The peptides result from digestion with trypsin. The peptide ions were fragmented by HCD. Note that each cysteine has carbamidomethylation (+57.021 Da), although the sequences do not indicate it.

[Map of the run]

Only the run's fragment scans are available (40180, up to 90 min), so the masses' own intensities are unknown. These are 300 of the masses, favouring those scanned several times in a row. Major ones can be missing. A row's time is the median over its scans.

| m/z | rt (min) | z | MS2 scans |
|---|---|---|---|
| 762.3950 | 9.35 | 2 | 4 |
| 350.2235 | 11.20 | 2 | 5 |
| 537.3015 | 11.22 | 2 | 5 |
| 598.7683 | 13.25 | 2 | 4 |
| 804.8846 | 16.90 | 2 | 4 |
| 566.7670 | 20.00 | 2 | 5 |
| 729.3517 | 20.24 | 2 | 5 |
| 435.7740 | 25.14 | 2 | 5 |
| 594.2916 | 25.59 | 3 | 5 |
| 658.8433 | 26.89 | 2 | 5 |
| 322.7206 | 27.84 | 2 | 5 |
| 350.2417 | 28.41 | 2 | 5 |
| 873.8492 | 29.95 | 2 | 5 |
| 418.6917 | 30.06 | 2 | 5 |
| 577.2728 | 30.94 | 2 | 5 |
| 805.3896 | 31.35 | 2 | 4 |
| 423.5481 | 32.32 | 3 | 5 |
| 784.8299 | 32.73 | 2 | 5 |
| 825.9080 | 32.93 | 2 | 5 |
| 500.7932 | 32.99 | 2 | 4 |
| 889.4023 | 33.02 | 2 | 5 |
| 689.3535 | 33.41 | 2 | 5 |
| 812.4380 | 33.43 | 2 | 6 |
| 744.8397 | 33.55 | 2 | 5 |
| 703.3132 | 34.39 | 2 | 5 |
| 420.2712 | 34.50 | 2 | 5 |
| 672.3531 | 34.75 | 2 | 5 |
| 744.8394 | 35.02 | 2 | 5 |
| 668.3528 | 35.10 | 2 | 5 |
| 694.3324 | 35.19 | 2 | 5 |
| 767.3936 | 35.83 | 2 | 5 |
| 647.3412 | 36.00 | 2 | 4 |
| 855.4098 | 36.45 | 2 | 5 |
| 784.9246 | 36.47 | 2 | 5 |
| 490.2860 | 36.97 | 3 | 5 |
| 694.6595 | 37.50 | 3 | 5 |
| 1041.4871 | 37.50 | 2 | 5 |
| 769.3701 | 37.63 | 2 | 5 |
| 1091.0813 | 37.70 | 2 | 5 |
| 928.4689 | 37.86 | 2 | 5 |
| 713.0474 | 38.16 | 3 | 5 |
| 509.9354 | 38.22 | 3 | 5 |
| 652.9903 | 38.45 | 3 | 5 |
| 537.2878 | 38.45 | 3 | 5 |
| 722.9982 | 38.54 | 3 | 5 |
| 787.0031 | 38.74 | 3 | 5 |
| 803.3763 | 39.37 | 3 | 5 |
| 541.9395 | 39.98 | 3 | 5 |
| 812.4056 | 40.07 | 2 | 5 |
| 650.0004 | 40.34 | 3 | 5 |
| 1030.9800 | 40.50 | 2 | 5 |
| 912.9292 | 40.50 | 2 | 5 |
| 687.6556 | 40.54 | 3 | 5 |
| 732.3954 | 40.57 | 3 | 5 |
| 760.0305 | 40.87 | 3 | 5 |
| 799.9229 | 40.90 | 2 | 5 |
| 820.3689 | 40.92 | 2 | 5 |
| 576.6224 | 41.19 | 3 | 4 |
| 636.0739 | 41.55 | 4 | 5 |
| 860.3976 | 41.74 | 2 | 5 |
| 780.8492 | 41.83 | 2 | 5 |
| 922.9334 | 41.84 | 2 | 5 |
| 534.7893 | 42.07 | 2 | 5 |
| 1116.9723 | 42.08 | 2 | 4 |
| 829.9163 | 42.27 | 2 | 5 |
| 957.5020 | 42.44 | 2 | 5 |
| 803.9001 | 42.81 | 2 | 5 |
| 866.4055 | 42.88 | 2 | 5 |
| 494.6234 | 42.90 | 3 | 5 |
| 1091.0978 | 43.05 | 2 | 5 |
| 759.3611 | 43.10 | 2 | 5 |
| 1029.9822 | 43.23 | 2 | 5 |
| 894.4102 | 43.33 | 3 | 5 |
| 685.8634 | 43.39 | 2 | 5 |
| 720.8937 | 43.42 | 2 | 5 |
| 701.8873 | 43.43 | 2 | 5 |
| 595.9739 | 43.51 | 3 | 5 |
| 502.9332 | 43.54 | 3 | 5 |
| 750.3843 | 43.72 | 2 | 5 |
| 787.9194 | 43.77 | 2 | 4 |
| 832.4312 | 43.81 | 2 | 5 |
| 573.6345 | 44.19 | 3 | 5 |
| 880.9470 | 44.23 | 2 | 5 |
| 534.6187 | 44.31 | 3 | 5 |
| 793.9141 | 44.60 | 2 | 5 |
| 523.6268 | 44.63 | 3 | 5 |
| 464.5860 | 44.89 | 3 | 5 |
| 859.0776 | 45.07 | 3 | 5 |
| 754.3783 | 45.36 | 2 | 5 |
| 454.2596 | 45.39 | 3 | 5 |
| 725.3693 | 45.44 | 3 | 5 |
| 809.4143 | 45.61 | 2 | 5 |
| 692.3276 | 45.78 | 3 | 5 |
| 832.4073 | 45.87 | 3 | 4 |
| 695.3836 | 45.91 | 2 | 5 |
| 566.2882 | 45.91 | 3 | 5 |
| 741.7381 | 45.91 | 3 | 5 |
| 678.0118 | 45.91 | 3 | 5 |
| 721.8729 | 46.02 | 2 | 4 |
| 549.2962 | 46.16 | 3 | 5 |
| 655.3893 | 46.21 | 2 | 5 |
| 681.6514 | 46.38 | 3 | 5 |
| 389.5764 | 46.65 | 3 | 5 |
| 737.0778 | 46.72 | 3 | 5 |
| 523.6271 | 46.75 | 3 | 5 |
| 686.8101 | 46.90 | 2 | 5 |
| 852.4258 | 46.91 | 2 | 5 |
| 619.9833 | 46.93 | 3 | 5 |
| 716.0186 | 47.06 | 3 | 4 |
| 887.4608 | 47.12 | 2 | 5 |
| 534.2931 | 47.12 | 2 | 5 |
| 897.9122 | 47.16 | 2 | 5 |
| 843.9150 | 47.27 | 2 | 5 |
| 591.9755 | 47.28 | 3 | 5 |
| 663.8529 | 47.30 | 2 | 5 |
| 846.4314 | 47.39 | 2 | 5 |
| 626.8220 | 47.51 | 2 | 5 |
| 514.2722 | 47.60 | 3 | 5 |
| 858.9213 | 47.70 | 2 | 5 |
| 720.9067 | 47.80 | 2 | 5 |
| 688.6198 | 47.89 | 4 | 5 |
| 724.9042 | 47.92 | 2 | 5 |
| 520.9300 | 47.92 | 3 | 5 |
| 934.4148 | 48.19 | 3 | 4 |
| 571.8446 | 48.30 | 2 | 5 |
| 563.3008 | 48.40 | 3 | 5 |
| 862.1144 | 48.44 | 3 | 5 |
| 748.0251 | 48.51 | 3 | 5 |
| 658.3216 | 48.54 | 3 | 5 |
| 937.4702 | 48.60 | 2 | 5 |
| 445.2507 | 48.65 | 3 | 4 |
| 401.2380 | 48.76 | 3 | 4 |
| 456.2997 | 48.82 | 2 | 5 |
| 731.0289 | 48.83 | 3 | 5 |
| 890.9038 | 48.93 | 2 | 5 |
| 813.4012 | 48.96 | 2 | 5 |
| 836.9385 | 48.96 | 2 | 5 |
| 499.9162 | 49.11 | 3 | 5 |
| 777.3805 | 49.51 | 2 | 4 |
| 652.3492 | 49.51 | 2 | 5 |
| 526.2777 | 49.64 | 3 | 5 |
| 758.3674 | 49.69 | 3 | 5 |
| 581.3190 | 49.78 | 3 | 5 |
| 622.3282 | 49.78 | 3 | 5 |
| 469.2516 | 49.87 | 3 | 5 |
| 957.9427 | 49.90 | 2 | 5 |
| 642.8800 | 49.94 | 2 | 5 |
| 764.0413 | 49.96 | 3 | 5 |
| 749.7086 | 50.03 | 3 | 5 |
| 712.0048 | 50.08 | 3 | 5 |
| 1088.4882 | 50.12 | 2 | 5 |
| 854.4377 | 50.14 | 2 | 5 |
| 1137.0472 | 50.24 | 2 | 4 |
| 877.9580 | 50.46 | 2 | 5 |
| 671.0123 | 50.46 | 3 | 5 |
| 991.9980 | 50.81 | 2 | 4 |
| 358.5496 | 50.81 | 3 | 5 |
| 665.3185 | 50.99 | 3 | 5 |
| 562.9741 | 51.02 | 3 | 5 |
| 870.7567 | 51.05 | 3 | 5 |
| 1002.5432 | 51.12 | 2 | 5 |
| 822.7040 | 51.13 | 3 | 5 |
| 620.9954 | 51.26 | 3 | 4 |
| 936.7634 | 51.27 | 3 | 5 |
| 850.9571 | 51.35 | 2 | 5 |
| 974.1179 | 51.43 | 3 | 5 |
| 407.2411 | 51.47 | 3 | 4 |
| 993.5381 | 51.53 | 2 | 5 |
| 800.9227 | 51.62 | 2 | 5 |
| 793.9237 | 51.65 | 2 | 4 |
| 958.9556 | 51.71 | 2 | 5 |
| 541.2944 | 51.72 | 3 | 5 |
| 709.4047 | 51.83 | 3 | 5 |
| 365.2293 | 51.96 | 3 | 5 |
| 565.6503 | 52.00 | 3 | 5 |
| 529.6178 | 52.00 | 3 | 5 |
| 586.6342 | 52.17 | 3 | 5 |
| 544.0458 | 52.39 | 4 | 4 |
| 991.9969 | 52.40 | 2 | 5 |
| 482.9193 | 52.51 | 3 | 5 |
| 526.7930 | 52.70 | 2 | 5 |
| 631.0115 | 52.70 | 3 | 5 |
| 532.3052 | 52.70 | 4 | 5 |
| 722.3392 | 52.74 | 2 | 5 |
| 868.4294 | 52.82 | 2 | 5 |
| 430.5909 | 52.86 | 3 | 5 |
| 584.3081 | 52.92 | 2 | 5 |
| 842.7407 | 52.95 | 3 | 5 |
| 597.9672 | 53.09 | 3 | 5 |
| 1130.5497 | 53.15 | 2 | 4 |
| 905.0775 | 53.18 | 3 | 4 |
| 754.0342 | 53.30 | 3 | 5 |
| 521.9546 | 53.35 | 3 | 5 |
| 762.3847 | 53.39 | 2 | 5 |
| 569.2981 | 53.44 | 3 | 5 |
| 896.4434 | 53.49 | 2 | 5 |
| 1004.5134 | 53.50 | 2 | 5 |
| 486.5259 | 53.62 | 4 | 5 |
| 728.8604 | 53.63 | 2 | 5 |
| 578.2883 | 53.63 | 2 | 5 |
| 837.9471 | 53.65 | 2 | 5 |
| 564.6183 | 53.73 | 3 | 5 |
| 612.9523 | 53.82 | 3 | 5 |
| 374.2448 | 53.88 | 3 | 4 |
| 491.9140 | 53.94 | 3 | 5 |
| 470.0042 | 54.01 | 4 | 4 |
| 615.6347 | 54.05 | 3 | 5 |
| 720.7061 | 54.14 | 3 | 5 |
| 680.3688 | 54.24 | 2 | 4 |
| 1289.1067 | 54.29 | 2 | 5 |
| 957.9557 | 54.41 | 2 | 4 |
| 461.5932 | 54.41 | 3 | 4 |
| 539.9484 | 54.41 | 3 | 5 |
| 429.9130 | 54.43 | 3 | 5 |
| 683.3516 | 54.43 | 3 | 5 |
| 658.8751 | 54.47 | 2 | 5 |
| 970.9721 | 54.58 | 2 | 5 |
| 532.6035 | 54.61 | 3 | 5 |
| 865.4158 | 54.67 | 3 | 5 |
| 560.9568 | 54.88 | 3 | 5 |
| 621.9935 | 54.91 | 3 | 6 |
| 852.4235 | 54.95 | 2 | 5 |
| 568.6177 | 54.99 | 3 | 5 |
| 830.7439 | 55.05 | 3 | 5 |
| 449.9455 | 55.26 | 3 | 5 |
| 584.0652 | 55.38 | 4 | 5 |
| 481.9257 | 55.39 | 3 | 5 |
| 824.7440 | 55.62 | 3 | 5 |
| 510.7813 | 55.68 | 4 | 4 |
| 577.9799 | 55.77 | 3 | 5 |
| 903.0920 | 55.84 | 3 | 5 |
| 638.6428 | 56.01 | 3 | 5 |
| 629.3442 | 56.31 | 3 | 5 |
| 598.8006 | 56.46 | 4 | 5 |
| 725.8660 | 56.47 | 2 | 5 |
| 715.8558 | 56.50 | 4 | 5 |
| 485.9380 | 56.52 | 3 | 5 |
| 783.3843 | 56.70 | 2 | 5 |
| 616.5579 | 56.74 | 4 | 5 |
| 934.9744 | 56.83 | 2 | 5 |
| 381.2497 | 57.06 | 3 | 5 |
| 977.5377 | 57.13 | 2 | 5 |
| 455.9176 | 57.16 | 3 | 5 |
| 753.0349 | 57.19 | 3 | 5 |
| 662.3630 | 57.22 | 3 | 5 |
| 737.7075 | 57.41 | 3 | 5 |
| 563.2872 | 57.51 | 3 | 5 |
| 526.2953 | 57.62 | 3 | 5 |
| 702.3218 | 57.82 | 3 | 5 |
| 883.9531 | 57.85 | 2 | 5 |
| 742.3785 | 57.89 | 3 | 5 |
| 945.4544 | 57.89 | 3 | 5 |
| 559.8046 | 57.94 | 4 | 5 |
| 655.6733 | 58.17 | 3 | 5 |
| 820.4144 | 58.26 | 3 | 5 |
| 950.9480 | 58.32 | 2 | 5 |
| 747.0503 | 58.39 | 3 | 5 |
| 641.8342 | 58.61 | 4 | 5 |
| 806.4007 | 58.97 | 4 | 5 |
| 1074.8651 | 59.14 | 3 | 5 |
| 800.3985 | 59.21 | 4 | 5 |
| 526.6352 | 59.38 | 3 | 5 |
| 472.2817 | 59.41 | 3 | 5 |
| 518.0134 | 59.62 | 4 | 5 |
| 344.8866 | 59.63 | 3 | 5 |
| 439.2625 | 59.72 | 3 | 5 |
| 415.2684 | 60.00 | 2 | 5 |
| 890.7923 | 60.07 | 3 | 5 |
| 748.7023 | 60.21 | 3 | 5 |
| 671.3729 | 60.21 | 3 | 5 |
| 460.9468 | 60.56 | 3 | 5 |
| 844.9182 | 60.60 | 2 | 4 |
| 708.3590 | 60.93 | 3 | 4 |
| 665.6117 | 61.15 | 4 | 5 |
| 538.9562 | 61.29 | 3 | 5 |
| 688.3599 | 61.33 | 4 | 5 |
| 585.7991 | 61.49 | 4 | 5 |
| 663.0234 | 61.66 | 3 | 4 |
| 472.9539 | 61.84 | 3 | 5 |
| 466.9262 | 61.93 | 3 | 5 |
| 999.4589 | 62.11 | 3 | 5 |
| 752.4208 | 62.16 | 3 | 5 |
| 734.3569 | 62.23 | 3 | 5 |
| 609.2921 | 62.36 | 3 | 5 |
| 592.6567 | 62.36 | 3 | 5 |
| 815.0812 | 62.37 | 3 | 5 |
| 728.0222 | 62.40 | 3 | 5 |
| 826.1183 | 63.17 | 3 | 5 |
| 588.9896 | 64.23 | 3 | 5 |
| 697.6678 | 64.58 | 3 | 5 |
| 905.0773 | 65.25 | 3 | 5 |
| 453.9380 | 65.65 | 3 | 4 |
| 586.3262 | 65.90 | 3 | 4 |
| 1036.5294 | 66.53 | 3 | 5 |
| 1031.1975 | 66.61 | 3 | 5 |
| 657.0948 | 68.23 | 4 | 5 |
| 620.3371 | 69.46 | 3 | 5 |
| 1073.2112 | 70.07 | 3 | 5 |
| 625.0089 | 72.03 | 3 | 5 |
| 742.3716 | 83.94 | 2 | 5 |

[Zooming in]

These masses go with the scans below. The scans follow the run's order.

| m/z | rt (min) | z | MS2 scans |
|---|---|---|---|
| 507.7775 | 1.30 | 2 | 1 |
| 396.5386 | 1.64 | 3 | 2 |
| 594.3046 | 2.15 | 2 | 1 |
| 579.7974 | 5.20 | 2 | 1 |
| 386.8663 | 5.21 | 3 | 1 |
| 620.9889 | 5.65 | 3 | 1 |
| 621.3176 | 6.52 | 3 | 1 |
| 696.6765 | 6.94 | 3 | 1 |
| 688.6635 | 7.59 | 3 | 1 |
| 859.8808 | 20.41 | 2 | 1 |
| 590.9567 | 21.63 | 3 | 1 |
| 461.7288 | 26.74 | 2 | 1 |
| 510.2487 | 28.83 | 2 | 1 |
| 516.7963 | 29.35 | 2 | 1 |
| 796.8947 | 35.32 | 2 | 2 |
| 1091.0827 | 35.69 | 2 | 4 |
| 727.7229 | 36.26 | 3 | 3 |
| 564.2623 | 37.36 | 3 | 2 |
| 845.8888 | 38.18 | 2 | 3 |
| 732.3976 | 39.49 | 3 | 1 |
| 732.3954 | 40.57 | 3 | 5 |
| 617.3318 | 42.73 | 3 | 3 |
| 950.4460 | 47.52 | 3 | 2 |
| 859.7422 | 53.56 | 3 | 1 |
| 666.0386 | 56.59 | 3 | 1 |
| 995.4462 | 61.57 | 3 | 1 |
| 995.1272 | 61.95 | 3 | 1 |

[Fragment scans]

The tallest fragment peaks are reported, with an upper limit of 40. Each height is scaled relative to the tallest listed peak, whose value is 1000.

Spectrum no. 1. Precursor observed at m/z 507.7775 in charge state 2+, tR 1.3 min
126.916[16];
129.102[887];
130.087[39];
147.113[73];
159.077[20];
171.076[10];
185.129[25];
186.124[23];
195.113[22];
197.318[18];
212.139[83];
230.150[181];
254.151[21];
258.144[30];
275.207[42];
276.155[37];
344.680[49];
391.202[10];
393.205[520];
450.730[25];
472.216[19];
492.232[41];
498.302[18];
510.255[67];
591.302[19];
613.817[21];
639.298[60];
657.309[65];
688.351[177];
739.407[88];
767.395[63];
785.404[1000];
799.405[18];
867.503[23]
Hits:
#1 TKPPVSEEK	very strong
Peaks accounted for: y1 = 147.113, y2 = 276.155, y4 = 492.232, y5 = 591.302, y6 = 688.351, y6^2+ = 344.680, y7 = 785.404, y7^2+ = 393.205, b2 = 230.150, y1-H2O = 129.102, y1-NH3 = 130.087, y2-H2O = 258.144, y7-H2O = 767.395, b2-H2O = 212.139, int. PP = 195.113, int. PPVSE = 510.255, int. PPVSEE = 639.298

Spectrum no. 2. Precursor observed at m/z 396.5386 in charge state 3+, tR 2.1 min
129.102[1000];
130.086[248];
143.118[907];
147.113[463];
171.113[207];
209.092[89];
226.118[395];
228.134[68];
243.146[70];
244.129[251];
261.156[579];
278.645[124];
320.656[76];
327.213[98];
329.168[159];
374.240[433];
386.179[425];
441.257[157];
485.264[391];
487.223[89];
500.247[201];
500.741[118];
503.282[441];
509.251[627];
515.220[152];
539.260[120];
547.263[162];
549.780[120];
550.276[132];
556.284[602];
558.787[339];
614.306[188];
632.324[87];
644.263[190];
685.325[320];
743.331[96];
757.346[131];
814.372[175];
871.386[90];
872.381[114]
Hits:
#1 AVRNDEELNK	very strong
Peaks accounted for: y1 = 147.113, y2 = 261.156, y3 = 374.240, y4 = 503.282, y5 = 632.324, y8^2+ = 509.251, y9^2+ = 558.787, b2 = 171.113, b3 = 327.213, b4 = 441.257, b5 = 556.284, b5^2+ = 278.645, b6 = 685.325, b7 = 814.372, y1-H2O = 129.102, y1-NH3 = 130.086, y2-H2O = 243.146, y2-NH3 = 244.129, y8-H2O^2+ = 500.247, y8-NH3^2+ = 500.741, y9-H2O^2+ = 549.780, y9-NH3^2+ = 550.276, b5-NH3 = 539.260, a2 = 143.118, int. LN = 228.134, int. RND = 386.179, int. RNDE = 515.220

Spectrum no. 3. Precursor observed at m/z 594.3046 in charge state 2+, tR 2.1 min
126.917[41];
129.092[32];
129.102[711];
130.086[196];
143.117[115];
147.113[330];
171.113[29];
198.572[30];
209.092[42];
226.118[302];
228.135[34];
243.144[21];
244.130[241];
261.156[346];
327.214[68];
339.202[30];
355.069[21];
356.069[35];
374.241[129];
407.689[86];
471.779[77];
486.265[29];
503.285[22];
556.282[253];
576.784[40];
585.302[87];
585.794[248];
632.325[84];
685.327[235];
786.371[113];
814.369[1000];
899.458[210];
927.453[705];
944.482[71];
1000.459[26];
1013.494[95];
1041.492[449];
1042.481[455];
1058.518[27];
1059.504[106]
The same neutral mass as scan 2, at another charge and at about the same time. The peaks in common include scan 2's b5, b6, b7, y1, y2, y3, y4 and y5.
Hits:
#1 AVRNDEELNK	very strong
Peaks accounted for: y1 = 147.113, y2 = 261.156, y3 = 374.241, y4 = 503.285, y5 = 632.325, b2 = 171.113, b3 = 327.214, b5 = 556.282, b6 = 685.327, b7 = 814.369, b7^2+ = 407.689, b8 = 927.453, b9 = 1041.492, y1-H2O = 129.102, y1-NH3 = 130.086, y2-H2O = 243.144, y2-NH3 = 244.130, a2 = 143.117, a7 = 786.371, a8 = 899.458, p-H2O^2+ = 585.302, p-NH3^2+ = 585.794, int. LN = 228.135

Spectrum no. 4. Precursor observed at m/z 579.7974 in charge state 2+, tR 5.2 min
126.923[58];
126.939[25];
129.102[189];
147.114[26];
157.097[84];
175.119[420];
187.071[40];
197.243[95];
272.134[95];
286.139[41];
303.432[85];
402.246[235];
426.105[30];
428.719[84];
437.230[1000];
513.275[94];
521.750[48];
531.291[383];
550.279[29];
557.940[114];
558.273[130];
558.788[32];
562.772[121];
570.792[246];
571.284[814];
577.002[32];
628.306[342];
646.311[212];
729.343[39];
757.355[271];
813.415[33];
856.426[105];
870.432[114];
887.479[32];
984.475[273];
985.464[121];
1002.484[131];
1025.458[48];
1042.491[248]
Hits:
#1 VGEARDELNR	very strong
Peaks accounted for: y1 = 175.119, y3 = 402.246, y4 = 531.291, y5 = 646.311, y7^2+ = 437.230, y8 = 1002.484, b2 = 157.097, b3 = 286.139, b5 = 513.275, b6 = 628.306, b7 = 757.355, b8 = 870.432, b9 = 984.475, y2-NH3 = 272.134, y7-NH3 = 856.426, y7-NH3^2+ = 428.719, y8-NH3 = 985.464, y9-NH3 = 1042.491, y9-NH3^2+ = 521.750, a2 = 129.102, p-H2O^2+ = 570.792, p-NH3^2+ = 571.284, int. GE = 187.071

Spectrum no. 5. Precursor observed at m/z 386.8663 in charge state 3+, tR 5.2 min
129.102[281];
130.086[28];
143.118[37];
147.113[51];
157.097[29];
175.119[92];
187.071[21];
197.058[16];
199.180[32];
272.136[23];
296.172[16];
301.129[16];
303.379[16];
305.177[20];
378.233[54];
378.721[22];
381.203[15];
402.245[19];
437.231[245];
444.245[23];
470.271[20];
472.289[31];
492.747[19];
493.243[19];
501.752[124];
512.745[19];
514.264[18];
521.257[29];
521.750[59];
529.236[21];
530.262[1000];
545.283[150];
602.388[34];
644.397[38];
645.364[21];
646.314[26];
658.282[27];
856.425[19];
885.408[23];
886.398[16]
The same neutral mass as scan 4, at another charge and at about the same time. Shared peaks include scan 4's b2, y1, y3, y5 and y7^2+.
Hits:
#1 VGEARDELNR	very strong
Peaks accounted for: y1 = 175.119, y3 = 402.245, y5 = 646.314, y7^2+ = 437.231, y8^2+ = 501.752, y9^2+ = 530.262, b2 = 157.097, y2-NH3 = 272.136, y4-NH3 = 514.264, y7-NH3 = 856.425, y8-NH3^2+ = 493.243, y9-H2O^2+ = 521.257, y9-NH3^2+ = 521.750, a2 = 129.102, int. GE = 187.071

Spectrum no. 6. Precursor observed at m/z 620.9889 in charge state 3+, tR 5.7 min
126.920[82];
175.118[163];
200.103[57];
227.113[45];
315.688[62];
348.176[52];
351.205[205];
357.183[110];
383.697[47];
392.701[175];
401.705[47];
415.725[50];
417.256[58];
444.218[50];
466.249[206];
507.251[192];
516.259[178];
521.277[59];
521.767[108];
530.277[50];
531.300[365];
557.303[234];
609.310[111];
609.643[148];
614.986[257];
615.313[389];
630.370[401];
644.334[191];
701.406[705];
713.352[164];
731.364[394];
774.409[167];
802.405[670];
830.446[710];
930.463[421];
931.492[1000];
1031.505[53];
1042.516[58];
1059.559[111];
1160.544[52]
Hits:
#1 SREALSSAQTEAVNNKR	very strong
Peaks accounted for: y1 = 175.118, y3 = 417.256, y4 = 531.300, y5 = 630.370, y5^2+ = 315.688, y6 = 701.406, y6^2+ = 351.205, y7 = 830.446, y7^2+ = 415.725, y8 = 931.492, y8^2+ = 466.249, y9 = 1059.559, y9^2+ = 530.277, y11^2+ = 609.310, b4 = 444.218, b5 = 557.303, b6 = 644.334, b7 = 731.364, b8 = 802.405, b8^2+ = 401.705, b9 = 930.463, b10 = 1031.505, b10^2+ = 516.259, b11 = 1160.544, y9-NH3 = 1042.516, y9-H2O^2+ = 521.277, y9-NH3^2+ = 521.767, b2-NH3 = 227.113, b7-H2O = 713.352, b7-H2O^2+ = 357.183, b8-H2O^2+ = 392.701, b10-H2O^2+ = 507.251, a8 = 774.409, p-H2O^3+ = 614.986, p-NH3^3+ = 615.313, int. AQ = 200.103

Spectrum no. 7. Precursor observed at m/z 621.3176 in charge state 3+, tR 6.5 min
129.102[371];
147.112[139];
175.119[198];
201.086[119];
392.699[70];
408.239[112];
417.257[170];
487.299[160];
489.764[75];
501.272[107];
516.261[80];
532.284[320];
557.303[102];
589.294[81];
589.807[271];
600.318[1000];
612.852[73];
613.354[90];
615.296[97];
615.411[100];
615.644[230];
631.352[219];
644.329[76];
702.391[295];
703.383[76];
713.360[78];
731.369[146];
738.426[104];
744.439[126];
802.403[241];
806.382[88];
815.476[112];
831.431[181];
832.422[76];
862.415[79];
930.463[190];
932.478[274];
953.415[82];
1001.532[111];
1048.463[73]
Against scan 6, the neutral mass is about 0.99 Da heavier. Recurring here: scan 6's b5, b6, b7, b8, b9, b10^2+, y1 and y3. Moved by the same mass: that scan's y4 to 532.284, y5 to 631.352, y6 to 702.391, y7 to 831.431, y8 to 932.478.
Hits:
#1 SREALSSAQTEAVN[+0.9840]NKR	strong
Peaks accounted for: y1 = 175.119, y3 = 417.257, y4 = 532.284, y5 = 631.352, y6 = 702.391, y7 = 831.431, y8 = 932.478, b5 = 557.303, b6 = 644.329, b7 = 731.369, b8 = 802.403, b9 = 930.463, b10^2+ = 516.261, b7-H2O = 713.360, b8-H2O^2+ = 392.699, p-NH3^3+ = 615.644, int. EA = 201.086

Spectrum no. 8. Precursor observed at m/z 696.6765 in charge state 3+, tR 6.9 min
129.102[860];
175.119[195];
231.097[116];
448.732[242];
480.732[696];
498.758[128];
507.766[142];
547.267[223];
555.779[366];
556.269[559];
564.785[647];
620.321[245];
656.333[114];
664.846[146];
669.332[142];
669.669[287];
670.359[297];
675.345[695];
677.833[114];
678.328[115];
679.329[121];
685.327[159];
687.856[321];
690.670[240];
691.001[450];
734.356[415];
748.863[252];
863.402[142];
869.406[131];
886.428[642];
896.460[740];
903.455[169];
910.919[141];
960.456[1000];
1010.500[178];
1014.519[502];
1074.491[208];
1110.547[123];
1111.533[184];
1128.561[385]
Hits:
#1 QLREETEKNPENGQIM[+15.9949]R	very strong
Peaks accounted for: y1 = 175.119, y5 = 620.321, y6 = 734.356, y7 = 863.402, y8 = 960.456, y8^2+ = 480.732, y9 = 1074.491, b5 = 656.333, b7 = 886.428, b8 = 1014.519, b8^2+ = 507.766, b9 = 1128.561, b9^2+ = 564.785, b11^2+ = 677.833, y6-CH4SO = 670.359, y8-CH4SO = 896.460, y8-CH4SO^2+ = 448.732, y9-CH4SO = 1010.500, b7-NH3 = 869.406, b8-H2O^2+ = 498.758, b9-H2O = 1110.547, b9-NH3 = 1111.533, b9-H2O^2+ = 555.779, b9-NH3^2+ = 556.269, p-CH4SO^3+ = 675.345, p-H2O^3+ = 690.670, p-NH3^3+ = 691.001, int. ET = 231.097

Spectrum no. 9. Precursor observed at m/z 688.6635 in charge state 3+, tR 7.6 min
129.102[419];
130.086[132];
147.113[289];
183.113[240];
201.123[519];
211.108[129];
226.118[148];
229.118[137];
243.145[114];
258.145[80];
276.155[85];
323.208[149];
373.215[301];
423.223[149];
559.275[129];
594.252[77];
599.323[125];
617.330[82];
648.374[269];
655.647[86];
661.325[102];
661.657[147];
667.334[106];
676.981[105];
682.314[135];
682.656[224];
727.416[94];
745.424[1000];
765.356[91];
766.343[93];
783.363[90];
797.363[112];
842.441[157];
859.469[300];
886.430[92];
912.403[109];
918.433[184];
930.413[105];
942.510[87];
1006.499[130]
Hits:
#1 EVNKNDTEQM[+15.9949]NPPKFEK	very strong
Peaks accounted for: y1 = 147.113, y2 = 276.155, y3 = 423.223, y5 = 648.374, y6 = 745.424, y6^2+ = 373.215, y7 = 859.469, y8 = 1006.499, y13^2+ = 797.363, y15^2+ = 918.433, b2 = 229.118, b8 = 930.413, y1-H2O = 129.102, y1-NH3 = 130.086, y2-H2O = 258.145, y6-H2O = 727.416, y7-NH3 = 842.441, y9-NH3^2+ = 559.275, y15-CH4SO^2+ = 886.430, b2-H2O = 211.108, b6-H2O = 682.314, b7-H2O = 783.363, b8-H2O = 912.403, b10-H2O^2+ = 594.252, a2 = 201.123, p-H2O^3+ = 682.656, int. NK = 243.145, int. PPK = 323.208

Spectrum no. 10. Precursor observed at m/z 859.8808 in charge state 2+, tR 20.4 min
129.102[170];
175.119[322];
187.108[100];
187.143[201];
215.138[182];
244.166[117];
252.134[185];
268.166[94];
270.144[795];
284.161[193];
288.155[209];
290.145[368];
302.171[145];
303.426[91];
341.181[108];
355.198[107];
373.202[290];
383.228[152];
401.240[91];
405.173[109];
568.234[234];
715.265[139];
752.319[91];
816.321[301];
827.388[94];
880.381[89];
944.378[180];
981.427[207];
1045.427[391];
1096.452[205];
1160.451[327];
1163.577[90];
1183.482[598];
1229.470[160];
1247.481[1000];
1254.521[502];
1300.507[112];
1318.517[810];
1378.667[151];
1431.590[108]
Hits:
#1 VSTLASDTQTM[+15.9949]YDDR	very strong
Peaks accounted for: y1 = 175.119, y2 = 290.145, y3 = 405.173, y4 = 568.234, y5 = 715.265, y6 = 816.321, y7 = 944.378, y8 = 1045.427, y9 = 1160.451, y10 = 1247.481, y11 = 1318.517, y12 = 1431.590, b2 = 187.108, b3 = 288.155, b4 = 401.240, y6-CH4SO = 752.319, y7-CH4SO = 880.381, y8-CH4SO = 981.427, y9-CH4SO = 1096.452, y10-CH4SO = 1183.482, y10-H2O = 1229.470, y11-CH4SO = 1254.521, y11-H2O = 1300.507, b3-H2O = 270.144, b4-H2O = 383.228, int. TL-CO = 187.143, int. TL = 215.138, int. STL-H2O = 284.161, int. STL = 302.171

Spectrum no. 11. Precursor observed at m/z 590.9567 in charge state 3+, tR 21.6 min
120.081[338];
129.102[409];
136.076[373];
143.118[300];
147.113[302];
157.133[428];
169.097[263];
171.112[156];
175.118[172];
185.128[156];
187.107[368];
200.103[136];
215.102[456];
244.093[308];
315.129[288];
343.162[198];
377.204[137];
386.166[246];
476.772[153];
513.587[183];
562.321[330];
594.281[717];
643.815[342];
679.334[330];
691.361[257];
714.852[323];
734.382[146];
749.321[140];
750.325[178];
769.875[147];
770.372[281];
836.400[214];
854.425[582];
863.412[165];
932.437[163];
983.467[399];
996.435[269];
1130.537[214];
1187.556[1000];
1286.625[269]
Hits:
#1 VDQAAVGFEYEGKTEK	very strong
Peaks accounted for: y1 = 147.113, y3 = 377.204, y5 = 562.321, y6 = 691.361, y7 = 854.425, y8 = 983.467, y9 = 1130.537, y10 = 1187.556, y10^2+ = 594.281, y11 = 1286.625, y11^2+ = 643.815, y12^2+ = 679.334, y13^2+ = 714.852, y15^2+ = 836.400, b2 = 215.102, b3 = 343.162, y1-H2O = 129.102, y14-H2O^2+ = 769.875, a2 = 187.107, int. AV-CO = 143.118, int. AV = 171.112, int. QA = 200.103, int. DQ = 244.093, int. DQA = 315.129, int. DQAA = 386.166, imm F = 120.081, imm Y = 136.076

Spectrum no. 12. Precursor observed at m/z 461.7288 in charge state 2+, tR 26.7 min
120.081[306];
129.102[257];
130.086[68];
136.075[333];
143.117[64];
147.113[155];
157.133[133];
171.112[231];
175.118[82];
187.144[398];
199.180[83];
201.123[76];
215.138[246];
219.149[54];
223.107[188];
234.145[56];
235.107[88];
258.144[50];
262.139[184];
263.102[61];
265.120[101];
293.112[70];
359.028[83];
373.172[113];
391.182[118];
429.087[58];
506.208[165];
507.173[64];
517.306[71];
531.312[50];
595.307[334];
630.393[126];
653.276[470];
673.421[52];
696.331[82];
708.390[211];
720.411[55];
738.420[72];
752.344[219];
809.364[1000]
Hits:
#1 IGVFDEDK	very strong
Peaks accounted for: y1 = 147.113, y2 = 262.139, y3 = 391.182, y4 = 506.208, y5 = 653.276, y6 = 752.344, y7 = 809.364, b2 = 171.112, y1-H2O = 129.102, y1-NH3 = 130.086, y3-H2O = 373.172, a2 = 143.117, int. FD-CO = 235.107, int. FD = 263.102, int. FDED = 507.173, imm F = 120.081

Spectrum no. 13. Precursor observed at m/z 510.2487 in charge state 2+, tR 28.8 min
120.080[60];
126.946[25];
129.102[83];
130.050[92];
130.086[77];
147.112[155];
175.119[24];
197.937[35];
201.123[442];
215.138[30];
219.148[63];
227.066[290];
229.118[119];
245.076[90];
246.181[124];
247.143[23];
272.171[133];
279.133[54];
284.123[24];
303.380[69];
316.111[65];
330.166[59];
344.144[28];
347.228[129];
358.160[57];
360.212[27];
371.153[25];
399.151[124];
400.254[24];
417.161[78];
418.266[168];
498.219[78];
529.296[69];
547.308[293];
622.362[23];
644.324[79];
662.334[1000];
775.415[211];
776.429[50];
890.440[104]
Hits:
#1 [+42.0106]-SDLDEATVK	very strong
Peaks accounted for: y1 = 147.112, y2 = 246.181, y3 = 347.228, y4 = 418.266, y5 = 547.308, y6 = 662.334, y7 = 775.415, y8 = 890.440, b1 = 130.050, b2 = 245.076, b3 = 358.160, y1-H2O = 129.102, y1-NH3 = 130.086, y4-H2O = 400.254, y4-NH3^2+ = 201.123, y5-H2O = 529.296, y6-H2O = 644.324, b2-H2O = 227.066, a3 = 330.166, int. DL = 229.118, int. DEA = 316.111, int. DLD = 344.144, int. DEAT = 417.161

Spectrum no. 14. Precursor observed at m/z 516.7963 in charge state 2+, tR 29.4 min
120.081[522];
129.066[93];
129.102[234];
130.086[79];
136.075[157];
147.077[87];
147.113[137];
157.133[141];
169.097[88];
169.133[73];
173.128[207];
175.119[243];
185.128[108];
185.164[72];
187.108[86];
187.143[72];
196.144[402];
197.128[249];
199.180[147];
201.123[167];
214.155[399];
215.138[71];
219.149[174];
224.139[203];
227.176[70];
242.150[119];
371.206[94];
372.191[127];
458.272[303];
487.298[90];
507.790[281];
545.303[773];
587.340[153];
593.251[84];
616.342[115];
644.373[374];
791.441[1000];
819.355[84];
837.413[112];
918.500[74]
Hits:
#1 QIFVSPSVR	strong
Peaks accounted for: y1 = 175.119, y4 = 458.272, y5 = 545.303, y6 = 644.373, y7 = 791.441, b2 = 242.150, b2-H2O = 224.139, b3-H2O = 371.206, b3-NH3 = 372.191, a2 = 214.155, p-H2O^2+ = 507.790, int. VS-H2O = 169.097, int. VS = 187.108, imm F = 120.081

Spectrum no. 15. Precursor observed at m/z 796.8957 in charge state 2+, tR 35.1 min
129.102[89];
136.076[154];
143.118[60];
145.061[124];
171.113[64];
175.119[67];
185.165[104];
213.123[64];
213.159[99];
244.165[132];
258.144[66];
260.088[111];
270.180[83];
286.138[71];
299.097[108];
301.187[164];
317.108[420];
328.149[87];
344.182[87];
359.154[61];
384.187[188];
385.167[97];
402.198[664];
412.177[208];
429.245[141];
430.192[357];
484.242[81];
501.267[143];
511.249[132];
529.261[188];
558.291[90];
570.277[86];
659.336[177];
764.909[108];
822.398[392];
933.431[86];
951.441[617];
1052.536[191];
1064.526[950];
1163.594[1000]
Hits:
#1 SGDGIVIEYTEQGPK	very strong
Peaks accounted for: y2 = 244.165, y3 = 301.187, y4 = 429.245, y5 = 558.291, y6 = 659.336, y7 = 822.398, y8 = 951.441, y9 = 1064.526, y10 = 1163.594, b2 = 145.061, b3 = 260.088, b4 = 317.108, b5 = 430.192, b6 = 529.261, y1-H2O = 129.102, y8-H2O = 933.431, b4-H2O = 299.097, b6-H2O = 511.249, a5 = 402.198, a6 = 501.267, int. GI-CO = 143.118, int. GI = 171.113, int. IV-CO = 185.165, int. IV = 213.159, int. GIV = 270.180, int. DGI = 286.138, int. TEQ = 359.154, imm Y = 136.076

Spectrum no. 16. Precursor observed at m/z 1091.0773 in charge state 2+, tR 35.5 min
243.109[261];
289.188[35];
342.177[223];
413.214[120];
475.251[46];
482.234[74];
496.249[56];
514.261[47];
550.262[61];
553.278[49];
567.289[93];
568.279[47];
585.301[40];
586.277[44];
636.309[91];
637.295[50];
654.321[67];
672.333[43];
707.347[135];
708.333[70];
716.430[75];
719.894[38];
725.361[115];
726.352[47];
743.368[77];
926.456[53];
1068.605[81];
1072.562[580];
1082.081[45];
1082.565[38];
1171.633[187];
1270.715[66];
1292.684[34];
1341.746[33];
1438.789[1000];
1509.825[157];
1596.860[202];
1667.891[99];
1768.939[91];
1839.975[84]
Hits:
#1 NQVATASAPAVVPSGDKIGEAAK	very strong
Peaks accounted for: y3 = 289.188, y5 = 475.251, y7 = 716.430, y11 = 1072.562, y12 = 1171.633, y14 = 1341.746, y15 = 1438.789, y15^2+ = 719.894, y16 = 1509.825, y17 = 1596.860, y18 = 1667.891, y19 = 1768.939, y20 = 1839.975, b2 = 243.109, b3 = 342.177, b4 = 413.214, b5 = 514.261, b6 = 585.301, b7 = 672.333, b8 = 743.368, b5-H2O = 496.249, b6-H2O = 567.289, b6-NH3 = 568.279, b7-H2O = 654.321, b8-H2O = 725.361, p-H2O^2+ = 1082.081, p-NH3^2+ = 1082.565

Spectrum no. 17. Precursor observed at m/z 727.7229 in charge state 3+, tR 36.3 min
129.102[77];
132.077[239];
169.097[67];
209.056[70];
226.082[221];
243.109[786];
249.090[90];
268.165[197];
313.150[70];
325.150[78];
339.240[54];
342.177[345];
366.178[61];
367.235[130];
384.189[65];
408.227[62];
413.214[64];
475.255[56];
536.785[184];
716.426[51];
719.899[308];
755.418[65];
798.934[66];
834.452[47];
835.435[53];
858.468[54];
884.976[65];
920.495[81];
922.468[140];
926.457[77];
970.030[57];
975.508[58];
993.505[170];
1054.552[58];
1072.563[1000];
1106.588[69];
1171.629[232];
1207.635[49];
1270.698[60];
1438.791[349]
Same neutral mass as scan 16, at another charge. The peaks in common include scan 16's b3, b4, y5, y7, y11, y12, y15 and y15^2+.
Hits:
#1 NQVATASAPAVVPSGDKIGEAAK	very strong
Peaks accounted for: y5 = 475.255, y7 = 716.426, y10 = 975.508, y11 = 1072.563, y11^2+ = 536.785, y12 = 1171.629, y13 = 1270.698, y15 = 1438.791, y15^2+ = 719.899, y16^2+ = 755.418, y17^2+ = 798.934, y18^2+ = 834.452, y19^2+ = 884.976, y20^2+ = 920.495, y21^2+ = 970.030, b2 = 243.109, b3 = 342.177, b4 = 413.214, y1-H2O = 129.102, y11-H2O = 1054.552, b2-NH3 = 226.082, b3-NH3 = 325.150, b11-NH3 = 993.505, int. AP = 169.097, int. PAV = 268.165, int. PAVV = 367.235

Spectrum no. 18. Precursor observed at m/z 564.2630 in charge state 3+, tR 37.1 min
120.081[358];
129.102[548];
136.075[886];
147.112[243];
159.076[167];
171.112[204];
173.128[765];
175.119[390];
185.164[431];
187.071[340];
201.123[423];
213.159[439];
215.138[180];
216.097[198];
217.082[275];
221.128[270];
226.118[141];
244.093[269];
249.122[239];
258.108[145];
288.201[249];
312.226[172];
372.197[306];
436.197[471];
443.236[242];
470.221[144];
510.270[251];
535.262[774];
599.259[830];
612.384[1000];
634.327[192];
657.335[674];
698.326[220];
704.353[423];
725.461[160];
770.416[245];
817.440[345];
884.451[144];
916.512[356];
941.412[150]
Hits:
#1 SLGEYTVDQVYGGM[+15.9949]R	strong
Peaks accounted for: y1 = 175.119, y4 = 436.197, y5 = 599.259, y6 = 698.326, y8 = 941.412, b2 = 201.123, y4-CH4SO = 372.197, y5-CH4SO = 535.262, y6-CH4SO = 634.327, a2 = 173.128, imm Y = 136.075

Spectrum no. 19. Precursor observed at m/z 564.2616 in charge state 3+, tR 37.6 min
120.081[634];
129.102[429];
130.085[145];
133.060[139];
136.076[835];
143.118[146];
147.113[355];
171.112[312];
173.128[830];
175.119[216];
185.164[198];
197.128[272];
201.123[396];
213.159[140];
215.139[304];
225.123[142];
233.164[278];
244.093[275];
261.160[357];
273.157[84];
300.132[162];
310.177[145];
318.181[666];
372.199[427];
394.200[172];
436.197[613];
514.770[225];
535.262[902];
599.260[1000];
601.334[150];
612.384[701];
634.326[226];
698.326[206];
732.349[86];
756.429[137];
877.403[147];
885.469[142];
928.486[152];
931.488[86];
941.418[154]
The same precursor as scan 18 and at about the same time. The peaks in common include scan 18's b2, y1, y4, y5, y6 and y8.
Hits:
#1 SLGEYTVDQVYGGM[+15.9949]R	strong
Peaks accounted for: y1 = 175.119, y4 = 436.197, y5 = 599.260, y5^2+ = 300.132, y6 = 698.326, y8 = 941.418, b2 = 201.123, y4-CH4SO = 372.199, y5-CH4SO = 535.262, y6-CH4SO = 634.326, b7-H2O = 732.349, a2 = 173.128, imm Y = 136.076

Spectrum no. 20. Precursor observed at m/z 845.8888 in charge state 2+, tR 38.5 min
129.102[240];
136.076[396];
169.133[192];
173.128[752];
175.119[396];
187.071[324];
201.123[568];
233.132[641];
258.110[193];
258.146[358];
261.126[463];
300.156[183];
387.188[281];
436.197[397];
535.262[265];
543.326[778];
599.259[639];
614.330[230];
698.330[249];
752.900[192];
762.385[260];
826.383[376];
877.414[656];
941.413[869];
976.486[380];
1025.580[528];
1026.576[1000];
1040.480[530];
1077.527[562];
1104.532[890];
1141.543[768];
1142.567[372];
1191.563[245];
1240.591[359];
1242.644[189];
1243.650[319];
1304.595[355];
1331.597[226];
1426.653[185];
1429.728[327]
The same neutral mass as scan 19, at another charge. Shared peaks include scan 19's b2, y1, y4, y5, y6 and y8.
Hits:
#1 SLGEYTVDQVYGGM[+15.9949]R	very strong
Peaks accounted for: y1 = 175.119, y4 = 436.197, y5 = 599.259, y6 = 698.330, y7 = 826.383, y8 = 941.413, y9 = 1040.480, y11 = 1304.595, b2 = 201.123, b3 = 258.146, b4 = 387.188, y5-CH4SO = 535.262, y7-CH4SO = 762.385, y8-CH4SO = 877.414, y9-CH4SO = 976.486, y10-CH4SO = 1077.527, y11-CH4SO = 1240.591, y13-CH4SO = 1426.653, a2 = 173.128, int. GE = 187.071, int. LGE = 300.156, imm Y = 136.076

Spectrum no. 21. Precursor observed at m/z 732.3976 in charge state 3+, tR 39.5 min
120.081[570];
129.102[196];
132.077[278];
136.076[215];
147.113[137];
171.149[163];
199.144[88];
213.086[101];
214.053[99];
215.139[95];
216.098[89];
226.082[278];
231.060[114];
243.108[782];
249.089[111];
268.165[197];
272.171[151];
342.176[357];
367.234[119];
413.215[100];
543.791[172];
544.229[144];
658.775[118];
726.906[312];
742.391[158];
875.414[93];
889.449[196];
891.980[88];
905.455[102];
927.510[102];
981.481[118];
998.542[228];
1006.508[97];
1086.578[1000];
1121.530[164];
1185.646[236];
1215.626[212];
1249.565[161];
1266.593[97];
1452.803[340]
Hits: not identified

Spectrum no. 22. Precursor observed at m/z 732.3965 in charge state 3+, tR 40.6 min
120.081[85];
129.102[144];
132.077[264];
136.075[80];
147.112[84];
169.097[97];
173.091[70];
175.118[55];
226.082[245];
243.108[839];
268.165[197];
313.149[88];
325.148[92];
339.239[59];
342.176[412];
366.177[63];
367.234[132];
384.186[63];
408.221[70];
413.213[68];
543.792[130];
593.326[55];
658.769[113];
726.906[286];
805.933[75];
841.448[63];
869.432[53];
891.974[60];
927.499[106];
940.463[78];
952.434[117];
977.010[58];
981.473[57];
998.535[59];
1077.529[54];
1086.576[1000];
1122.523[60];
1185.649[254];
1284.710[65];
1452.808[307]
Hits:
#1 NQVATASAPAVVPSGD[+14.0157]KIGEAAK	very weak
#2 NQVATASAPAVVPSGDKIGE[+14.0157]AAK	very weak
#3 NQVATASAPAVVPSGDK[+14.0157]IGEAAK	very weak
The peaks do not settle the modification site.
Peaks accounted for, assuming the first: y1 = 147.112, y11 = 1086.576, y11^2+ = 543.792, y12 = 1185.649, y12^2+ = 593.326, y13 = 1284.710, y15 = 1452.808, y15^2+ = 726.906, y17^2+ = 805.933, y18^2+ = 841.448, y19^2+ = 891.974, y20^2+ = 927.499, b2 = 243.108, b3 = 342.176, b4 = 413.213, y1-H2O = 129.102, b2-NH3 = 226.082, b3-NH3 = 325.148, int. AP = 169.097, int. AT = 173.091, int. PAV = 268.165, int. PAVV = 367.234

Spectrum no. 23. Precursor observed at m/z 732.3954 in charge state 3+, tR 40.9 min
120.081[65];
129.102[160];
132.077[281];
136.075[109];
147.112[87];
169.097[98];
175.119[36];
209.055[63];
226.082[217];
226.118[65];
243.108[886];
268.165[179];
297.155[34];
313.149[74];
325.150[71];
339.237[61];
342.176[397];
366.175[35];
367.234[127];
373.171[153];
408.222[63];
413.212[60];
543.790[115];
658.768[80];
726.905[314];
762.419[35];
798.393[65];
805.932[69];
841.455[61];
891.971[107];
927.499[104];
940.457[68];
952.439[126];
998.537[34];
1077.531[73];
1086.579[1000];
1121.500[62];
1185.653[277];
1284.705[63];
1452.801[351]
Hits:
#1 NQVATASAPAVVPSGD[+14.0157]KIGEAAK	very weak
#2 NQVATASAPAVVPSGDKIGE[+14.0157]AAK	very weak
#3 NQVATASAPAVVPSGDK[+14.0157]IGEAAK	very weak
The peaks do not settle the modification site.
Peaks accounted for, assuming the first: y1 = 147.112, y11 = 1086.579, y11^2+ = 543.790, y12 = 1185.653, y13 = 1284.705, y15 = 1452.801, y15^2+ = 726.905, y16^2+ = 762.419, y17^2+ = 805.932, y18^2+ = 841.455, y19^2+ = 891.971, y20^2+ = 927.499, b2 = 243.108, b3 = 342.176, b4 = 413.212, y1-H2O = 129.102, b2-NH3 = 226.082, b3-NH3 = 325.150, int. AP = 169.097, int. PAV = 268.165, int. PAVV = 367.234

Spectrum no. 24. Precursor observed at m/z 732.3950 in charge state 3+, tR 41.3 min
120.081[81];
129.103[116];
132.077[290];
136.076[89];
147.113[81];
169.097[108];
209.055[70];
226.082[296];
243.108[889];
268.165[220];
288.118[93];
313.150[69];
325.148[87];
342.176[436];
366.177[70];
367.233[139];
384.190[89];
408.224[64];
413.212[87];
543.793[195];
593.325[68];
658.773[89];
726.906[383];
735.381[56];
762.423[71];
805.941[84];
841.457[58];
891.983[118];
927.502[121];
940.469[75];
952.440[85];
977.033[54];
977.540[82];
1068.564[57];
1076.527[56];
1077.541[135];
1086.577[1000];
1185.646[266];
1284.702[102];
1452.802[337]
Hits:
#1 NQVATASAPAVVPSGD[+14.0157]KIGEAAK	very weak
#2 NQVATASAPAVVPSGDKIGE[+14.0157]AAK	very weak
#3 NQVATASAPAVVPSGDK[+14.0157]IGEAAK	very weak
The peaks do not settle the modification site.
Peaks accounted for, assuming the first: y1 = 147.113, y11 = 1086.577, y11^2+ = 543.793, y12 = 1185.646, y12^2+ = 593.325, y13 = 1284.702, y15 = 1452.802, y15^2+ = 726.906, y16^2+ = 762.423, y17^2+ = 805.941, y18^2+ = 841.457, y19^2+ = 891.983, y20^2+ = 927.502, y21^2+ = 977.033, b2 = 243.108, b3 = 342.176, b4 = 413.212, y1-H2O = 129.103, y11-H2O = 1068.564, b2-NH3 = 226.082, b3-NH3 = 325.148, int. AP = 169.097, int. PAV = 268.165, int. PAVV = 367.233, y21^2+ isotope = 977.540

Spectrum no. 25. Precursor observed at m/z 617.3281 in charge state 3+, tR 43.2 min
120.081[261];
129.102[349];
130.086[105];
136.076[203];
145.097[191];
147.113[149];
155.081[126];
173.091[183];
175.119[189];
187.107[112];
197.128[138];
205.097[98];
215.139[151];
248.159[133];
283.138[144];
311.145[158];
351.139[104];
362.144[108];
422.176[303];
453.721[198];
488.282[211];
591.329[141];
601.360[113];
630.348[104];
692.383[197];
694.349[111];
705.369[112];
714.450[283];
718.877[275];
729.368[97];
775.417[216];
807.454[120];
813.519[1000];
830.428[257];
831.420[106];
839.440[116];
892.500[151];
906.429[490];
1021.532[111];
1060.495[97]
Hits:
#1 ATQLTADKESLTTELTK	very strong
Peaks accounted for: y1 = 147.113, y2 = 248.159, y5 = 591.329, y6 = 692.383, y8 = 892.500, y9 = 1021.532, y13^2+ = 718.877, y14^2+ = 775.417, y15^2+ = 839.440, b2 = 173.091, y1-H2O = 129.102, y1-NH3 = 130.086, y15-H2O^2+ = 830.428, b2-H2O = 155.081, b3-H2O = 283.138, a2 = 145.097

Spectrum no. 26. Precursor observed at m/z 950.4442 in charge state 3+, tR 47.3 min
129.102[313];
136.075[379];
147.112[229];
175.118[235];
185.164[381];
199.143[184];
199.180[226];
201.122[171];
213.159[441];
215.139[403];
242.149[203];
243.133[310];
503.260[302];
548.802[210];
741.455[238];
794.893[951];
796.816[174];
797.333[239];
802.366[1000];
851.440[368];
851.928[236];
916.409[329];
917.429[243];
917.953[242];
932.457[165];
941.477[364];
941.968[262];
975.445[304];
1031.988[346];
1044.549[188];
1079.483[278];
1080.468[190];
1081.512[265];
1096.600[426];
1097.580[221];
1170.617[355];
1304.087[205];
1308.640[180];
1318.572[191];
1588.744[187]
Hits:
#1 LENDSEVLCSEYQGEPEEPIIRDK	strong
Peaks accounted for: y1 = 147.112, y6 = 741.455, y9 = 1096.600, y9^2+ = 548.802, y14^2+ = 851.928, y16^2+ = 975.445, y17^2+ = 1031.988, y18^2+ = 1081.512, y22^2+ = 1304.087, b2 = 243.133, y1-H2O = 129.102, a2 = 215.139, imm Y = 136.075

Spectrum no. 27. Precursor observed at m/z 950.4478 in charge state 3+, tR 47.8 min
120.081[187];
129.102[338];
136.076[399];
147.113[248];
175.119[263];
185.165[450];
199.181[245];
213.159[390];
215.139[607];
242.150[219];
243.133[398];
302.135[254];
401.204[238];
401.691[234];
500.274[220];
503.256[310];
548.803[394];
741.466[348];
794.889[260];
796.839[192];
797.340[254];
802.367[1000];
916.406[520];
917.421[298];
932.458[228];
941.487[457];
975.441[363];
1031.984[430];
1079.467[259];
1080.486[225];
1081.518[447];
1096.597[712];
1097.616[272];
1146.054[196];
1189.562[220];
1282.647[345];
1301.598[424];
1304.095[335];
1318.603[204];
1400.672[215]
Same precursor as scan 26. Recurring here: that scan's y1, y6, y9, y9^2+, y16^2+, y17^2+, y18^2+ and y22^2+.
Hits:
#1 LENDSEVLCSEYQGEPEEPIIRDK	strong
Peaks accounted for: y1 = 147.113, y6 = 741.466, y8^2+ = 500.274, y9 = 1096.597, y9^2+ = 548.803, y11 = 1282.647, y16^2+ = 975.441, y17^2+ = 1031.984, y18^2+ = 1081.518, y19^2+ = 1146.054, y20^2+ = 1189.562, y22^2+ = 1304.095, b2 = 243.133, y1-H2O = 129.102, a2 = 215.139, int. VL-CO = 185.165, int. VL = 213.159, imm Y = 136.076

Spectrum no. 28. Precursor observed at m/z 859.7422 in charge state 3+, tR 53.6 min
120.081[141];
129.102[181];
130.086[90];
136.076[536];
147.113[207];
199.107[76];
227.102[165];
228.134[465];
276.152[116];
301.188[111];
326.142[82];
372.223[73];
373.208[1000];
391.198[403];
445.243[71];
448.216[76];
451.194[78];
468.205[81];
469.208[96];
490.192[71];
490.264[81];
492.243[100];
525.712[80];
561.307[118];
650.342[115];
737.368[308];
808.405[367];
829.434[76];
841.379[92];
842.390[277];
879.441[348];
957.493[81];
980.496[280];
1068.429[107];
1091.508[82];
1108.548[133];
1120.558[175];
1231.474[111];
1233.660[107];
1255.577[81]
Hits:
#1 LNYVALDFEQEM[+15.9949]QTAASSSSLEK	strong
Peaks accounted for: y1 = 147.113, y2 = 276.152, y6 = 650.342, y7 = 737.368, y8 = 808.405, y9 = 879.441, y10 = 980.496, y11 = 1108.548, y12 = 1255.577, b2 = 228.134, b3 = 391.198, b4 = 490.264, b5 = 561.307, y1-H2O = 129.102, y1-NH3 = 130.086, y11-NH3 = 1091.508, int. NYVA = 448.216, imm F = 120.081, imm Y = 136.076

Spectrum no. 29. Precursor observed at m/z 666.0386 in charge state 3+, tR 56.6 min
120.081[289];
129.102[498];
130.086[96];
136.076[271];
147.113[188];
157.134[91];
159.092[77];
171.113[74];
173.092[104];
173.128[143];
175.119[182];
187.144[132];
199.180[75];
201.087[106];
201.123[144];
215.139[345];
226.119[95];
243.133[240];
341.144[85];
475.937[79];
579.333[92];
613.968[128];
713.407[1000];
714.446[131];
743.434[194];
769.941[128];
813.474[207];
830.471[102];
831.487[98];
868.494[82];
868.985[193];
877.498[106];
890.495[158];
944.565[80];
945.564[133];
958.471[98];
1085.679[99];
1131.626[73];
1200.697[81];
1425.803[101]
Hits:
#1 IEQSLPQDGSKVELIAIR	strong
Peaks accounted for: y1 = 175.119, y6 = 714.446, y10 = 1085.679, y11 = 1200.697, y13 = 1425.803, y13^2+ = 713.407, y14^2+ = 769.941, y15^2+ = 813.474, y16^2+ = 877.498, b2 = 243.133, y16-H2O^2+ = 868.494, y16-NH3^2+ = 868.985, a2 = 215.139, int. SL-CO = 173.128, int. SL = 201.123, int. PQ = 226.119, int. PQD = 341.144

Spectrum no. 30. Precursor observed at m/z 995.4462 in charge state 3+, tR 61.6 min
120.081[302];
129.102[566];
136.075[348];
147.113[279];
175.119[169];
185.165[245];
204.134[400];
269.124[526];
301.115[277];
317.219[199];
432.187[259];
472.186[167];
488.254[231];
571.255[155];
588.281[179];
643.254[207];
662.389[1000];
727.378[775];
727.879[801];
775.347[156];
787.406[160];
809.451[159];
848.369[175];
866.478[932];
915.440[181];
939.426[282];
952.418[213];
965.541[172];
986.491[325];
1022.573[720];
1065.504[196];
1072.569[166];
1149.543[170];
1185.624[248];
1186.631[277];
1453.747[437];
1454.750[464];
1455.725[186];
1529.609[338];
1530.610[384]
Hits:
#1 DGQFSM[+15.9949]KDSTETGEPGNYGVGFPTFLGK via the M+2 peak	weak
#2 DGQFSM[+15.9949]KDSTETGEPGN[+0.9840]YGVGFPTFLGK via the M+1 peak	very weak
A deamidated peptide is hard to tell from a heavier isotope of the unmodified one.
Peaks accounted for, assuming the first: y1 = 147.113, y2 = 204.134, y3 = 317.219, y6 = 662.389, y7 = 809.451, y8 = 866.478, y9 = 965.541, y10 = 1022.573, y11 = 1185.624, y14 = 1453.747, y14^2+ = 727.378, b3 = 301.115, b14 = 1529.609, y1-H2O = 129.102, int. PGN = 269.124, int. PGNY = 432.187, int. PGNYGV = 588.281, imm F = 120.081, imm Y = 136.075, y14^2+ isotope = 727.879, y11 isotope = 1186.631, y14 isotope = 1454.750, b14 isotope = 1530.610

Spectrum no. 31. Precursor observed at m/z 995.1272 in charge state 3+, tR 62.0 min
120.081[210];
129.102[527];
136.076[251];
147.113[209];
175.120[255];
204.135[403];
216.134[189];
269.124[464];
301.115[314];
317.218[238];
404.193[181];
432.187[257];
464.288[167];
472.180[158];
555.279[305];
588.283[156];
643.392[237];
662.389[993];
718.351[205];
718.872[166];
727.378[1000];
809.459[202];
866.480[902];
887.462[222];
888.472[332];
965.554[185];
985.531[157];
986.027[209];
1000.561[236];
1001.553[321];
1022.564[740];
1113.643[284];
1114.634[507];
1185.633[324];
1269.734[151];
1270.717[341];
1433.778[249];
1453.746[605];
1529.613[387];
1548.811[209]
Hits:
#1 DGQFSM[+15.9949]KDSTETGEPGNYGVGFPTFLGK via the M+1 peak	strong
Peaks accounted for: y1 = 147.113, y2 = 204.135, y3 = 317.218, y4 = 464.288, y6 = 662.389, y7 = 809.459, y8 = 866.480, y9 = 965.554, y10 = 1022.564, y11 = 1185.633, y14 = 1453.746, y14^2+ = 727.378, b3 = 301.115, b14 = 1529.613, y1-H2O = 129.102, y14-NH3^2+ = 718.872, int. PGN = 269.124, int. PGNY = 432.187, int. PGNYGV = 588.283, imm F = 120.081, imm Y = 136.076

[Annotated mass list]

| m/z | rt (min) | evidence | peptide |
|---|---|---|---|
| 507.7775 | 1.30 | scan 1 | TKPPVSEEK |
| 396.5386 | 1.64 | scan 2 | AVRNDEELNK |
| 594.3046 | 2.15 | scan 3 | AVRNDEELNK |
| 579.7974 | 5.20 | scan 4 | VGEARDELNR |
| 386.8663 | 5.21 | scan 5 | VGEARDELNR |
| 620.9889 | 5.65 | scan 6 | SREALSSAQTEAVNNKR |
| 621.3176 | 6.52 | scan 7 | SREALSSAQTEAVN[+0.9840]NKR |
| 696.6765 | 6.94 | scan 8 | QLREETEKNPENGQIM[+15.9949]R |
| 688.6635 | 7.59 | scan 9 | EVNKNDTEQM[+15.9949]NPPKFEK |
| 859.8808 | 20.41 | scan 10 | VSTLASDTQTM[+15.9949]YDDR |
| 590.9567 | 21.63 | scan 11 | VDQAAVGFEYEGKTEK |
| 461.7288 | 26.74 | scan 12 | IGVFDEDK |
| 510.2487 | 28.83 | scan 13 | [+42.0106]-SDLDEATVK |
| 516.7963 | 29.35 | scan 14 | QIFVSPSVR |
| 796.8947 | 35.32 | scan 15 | SGDGIVIEYTEQGPK |
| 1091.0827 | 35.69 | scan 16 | NQVATASAPAVVPSGDKIGEAAK |
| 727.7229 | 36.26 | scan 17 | NQVATASAPAVVPSGDKIGEAAK |
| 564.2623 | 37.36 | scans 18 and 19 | SLGEYTVDQVYGGM[+15.9949]R |
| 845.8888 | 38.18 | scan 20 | SLGEYTVDQVYGGM[+15.9949]R |
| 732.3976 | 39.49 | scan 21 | unknown |
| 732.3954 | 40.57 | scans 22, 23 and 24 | NQVATASAPAVVPSGD[+14.0157]KIGEAAK (site uncertain) |
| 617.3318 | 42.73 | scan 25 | ATQLTADKESLTTELTK |
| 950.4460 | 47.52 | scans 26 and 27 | LENDSEVLCSEYQGEPEEPIIRDK |
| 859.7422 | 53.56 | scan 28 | LNYVALDFEQEM[+15.9949]QTAASSSSLEK |
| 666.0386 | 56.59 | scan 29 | IEQSLPQDGSKVELIAIR |
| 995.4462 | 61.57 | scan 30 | DGQFSM[+15.9949]KDSTETGEPGNYGVGFPTFLGK via the M+2 peak (uncertain) |
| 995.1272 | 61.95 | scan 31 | DGQFSM[+15.9949]KDSTETGEPGNYGVGFPTFLGK via the M+1 peak |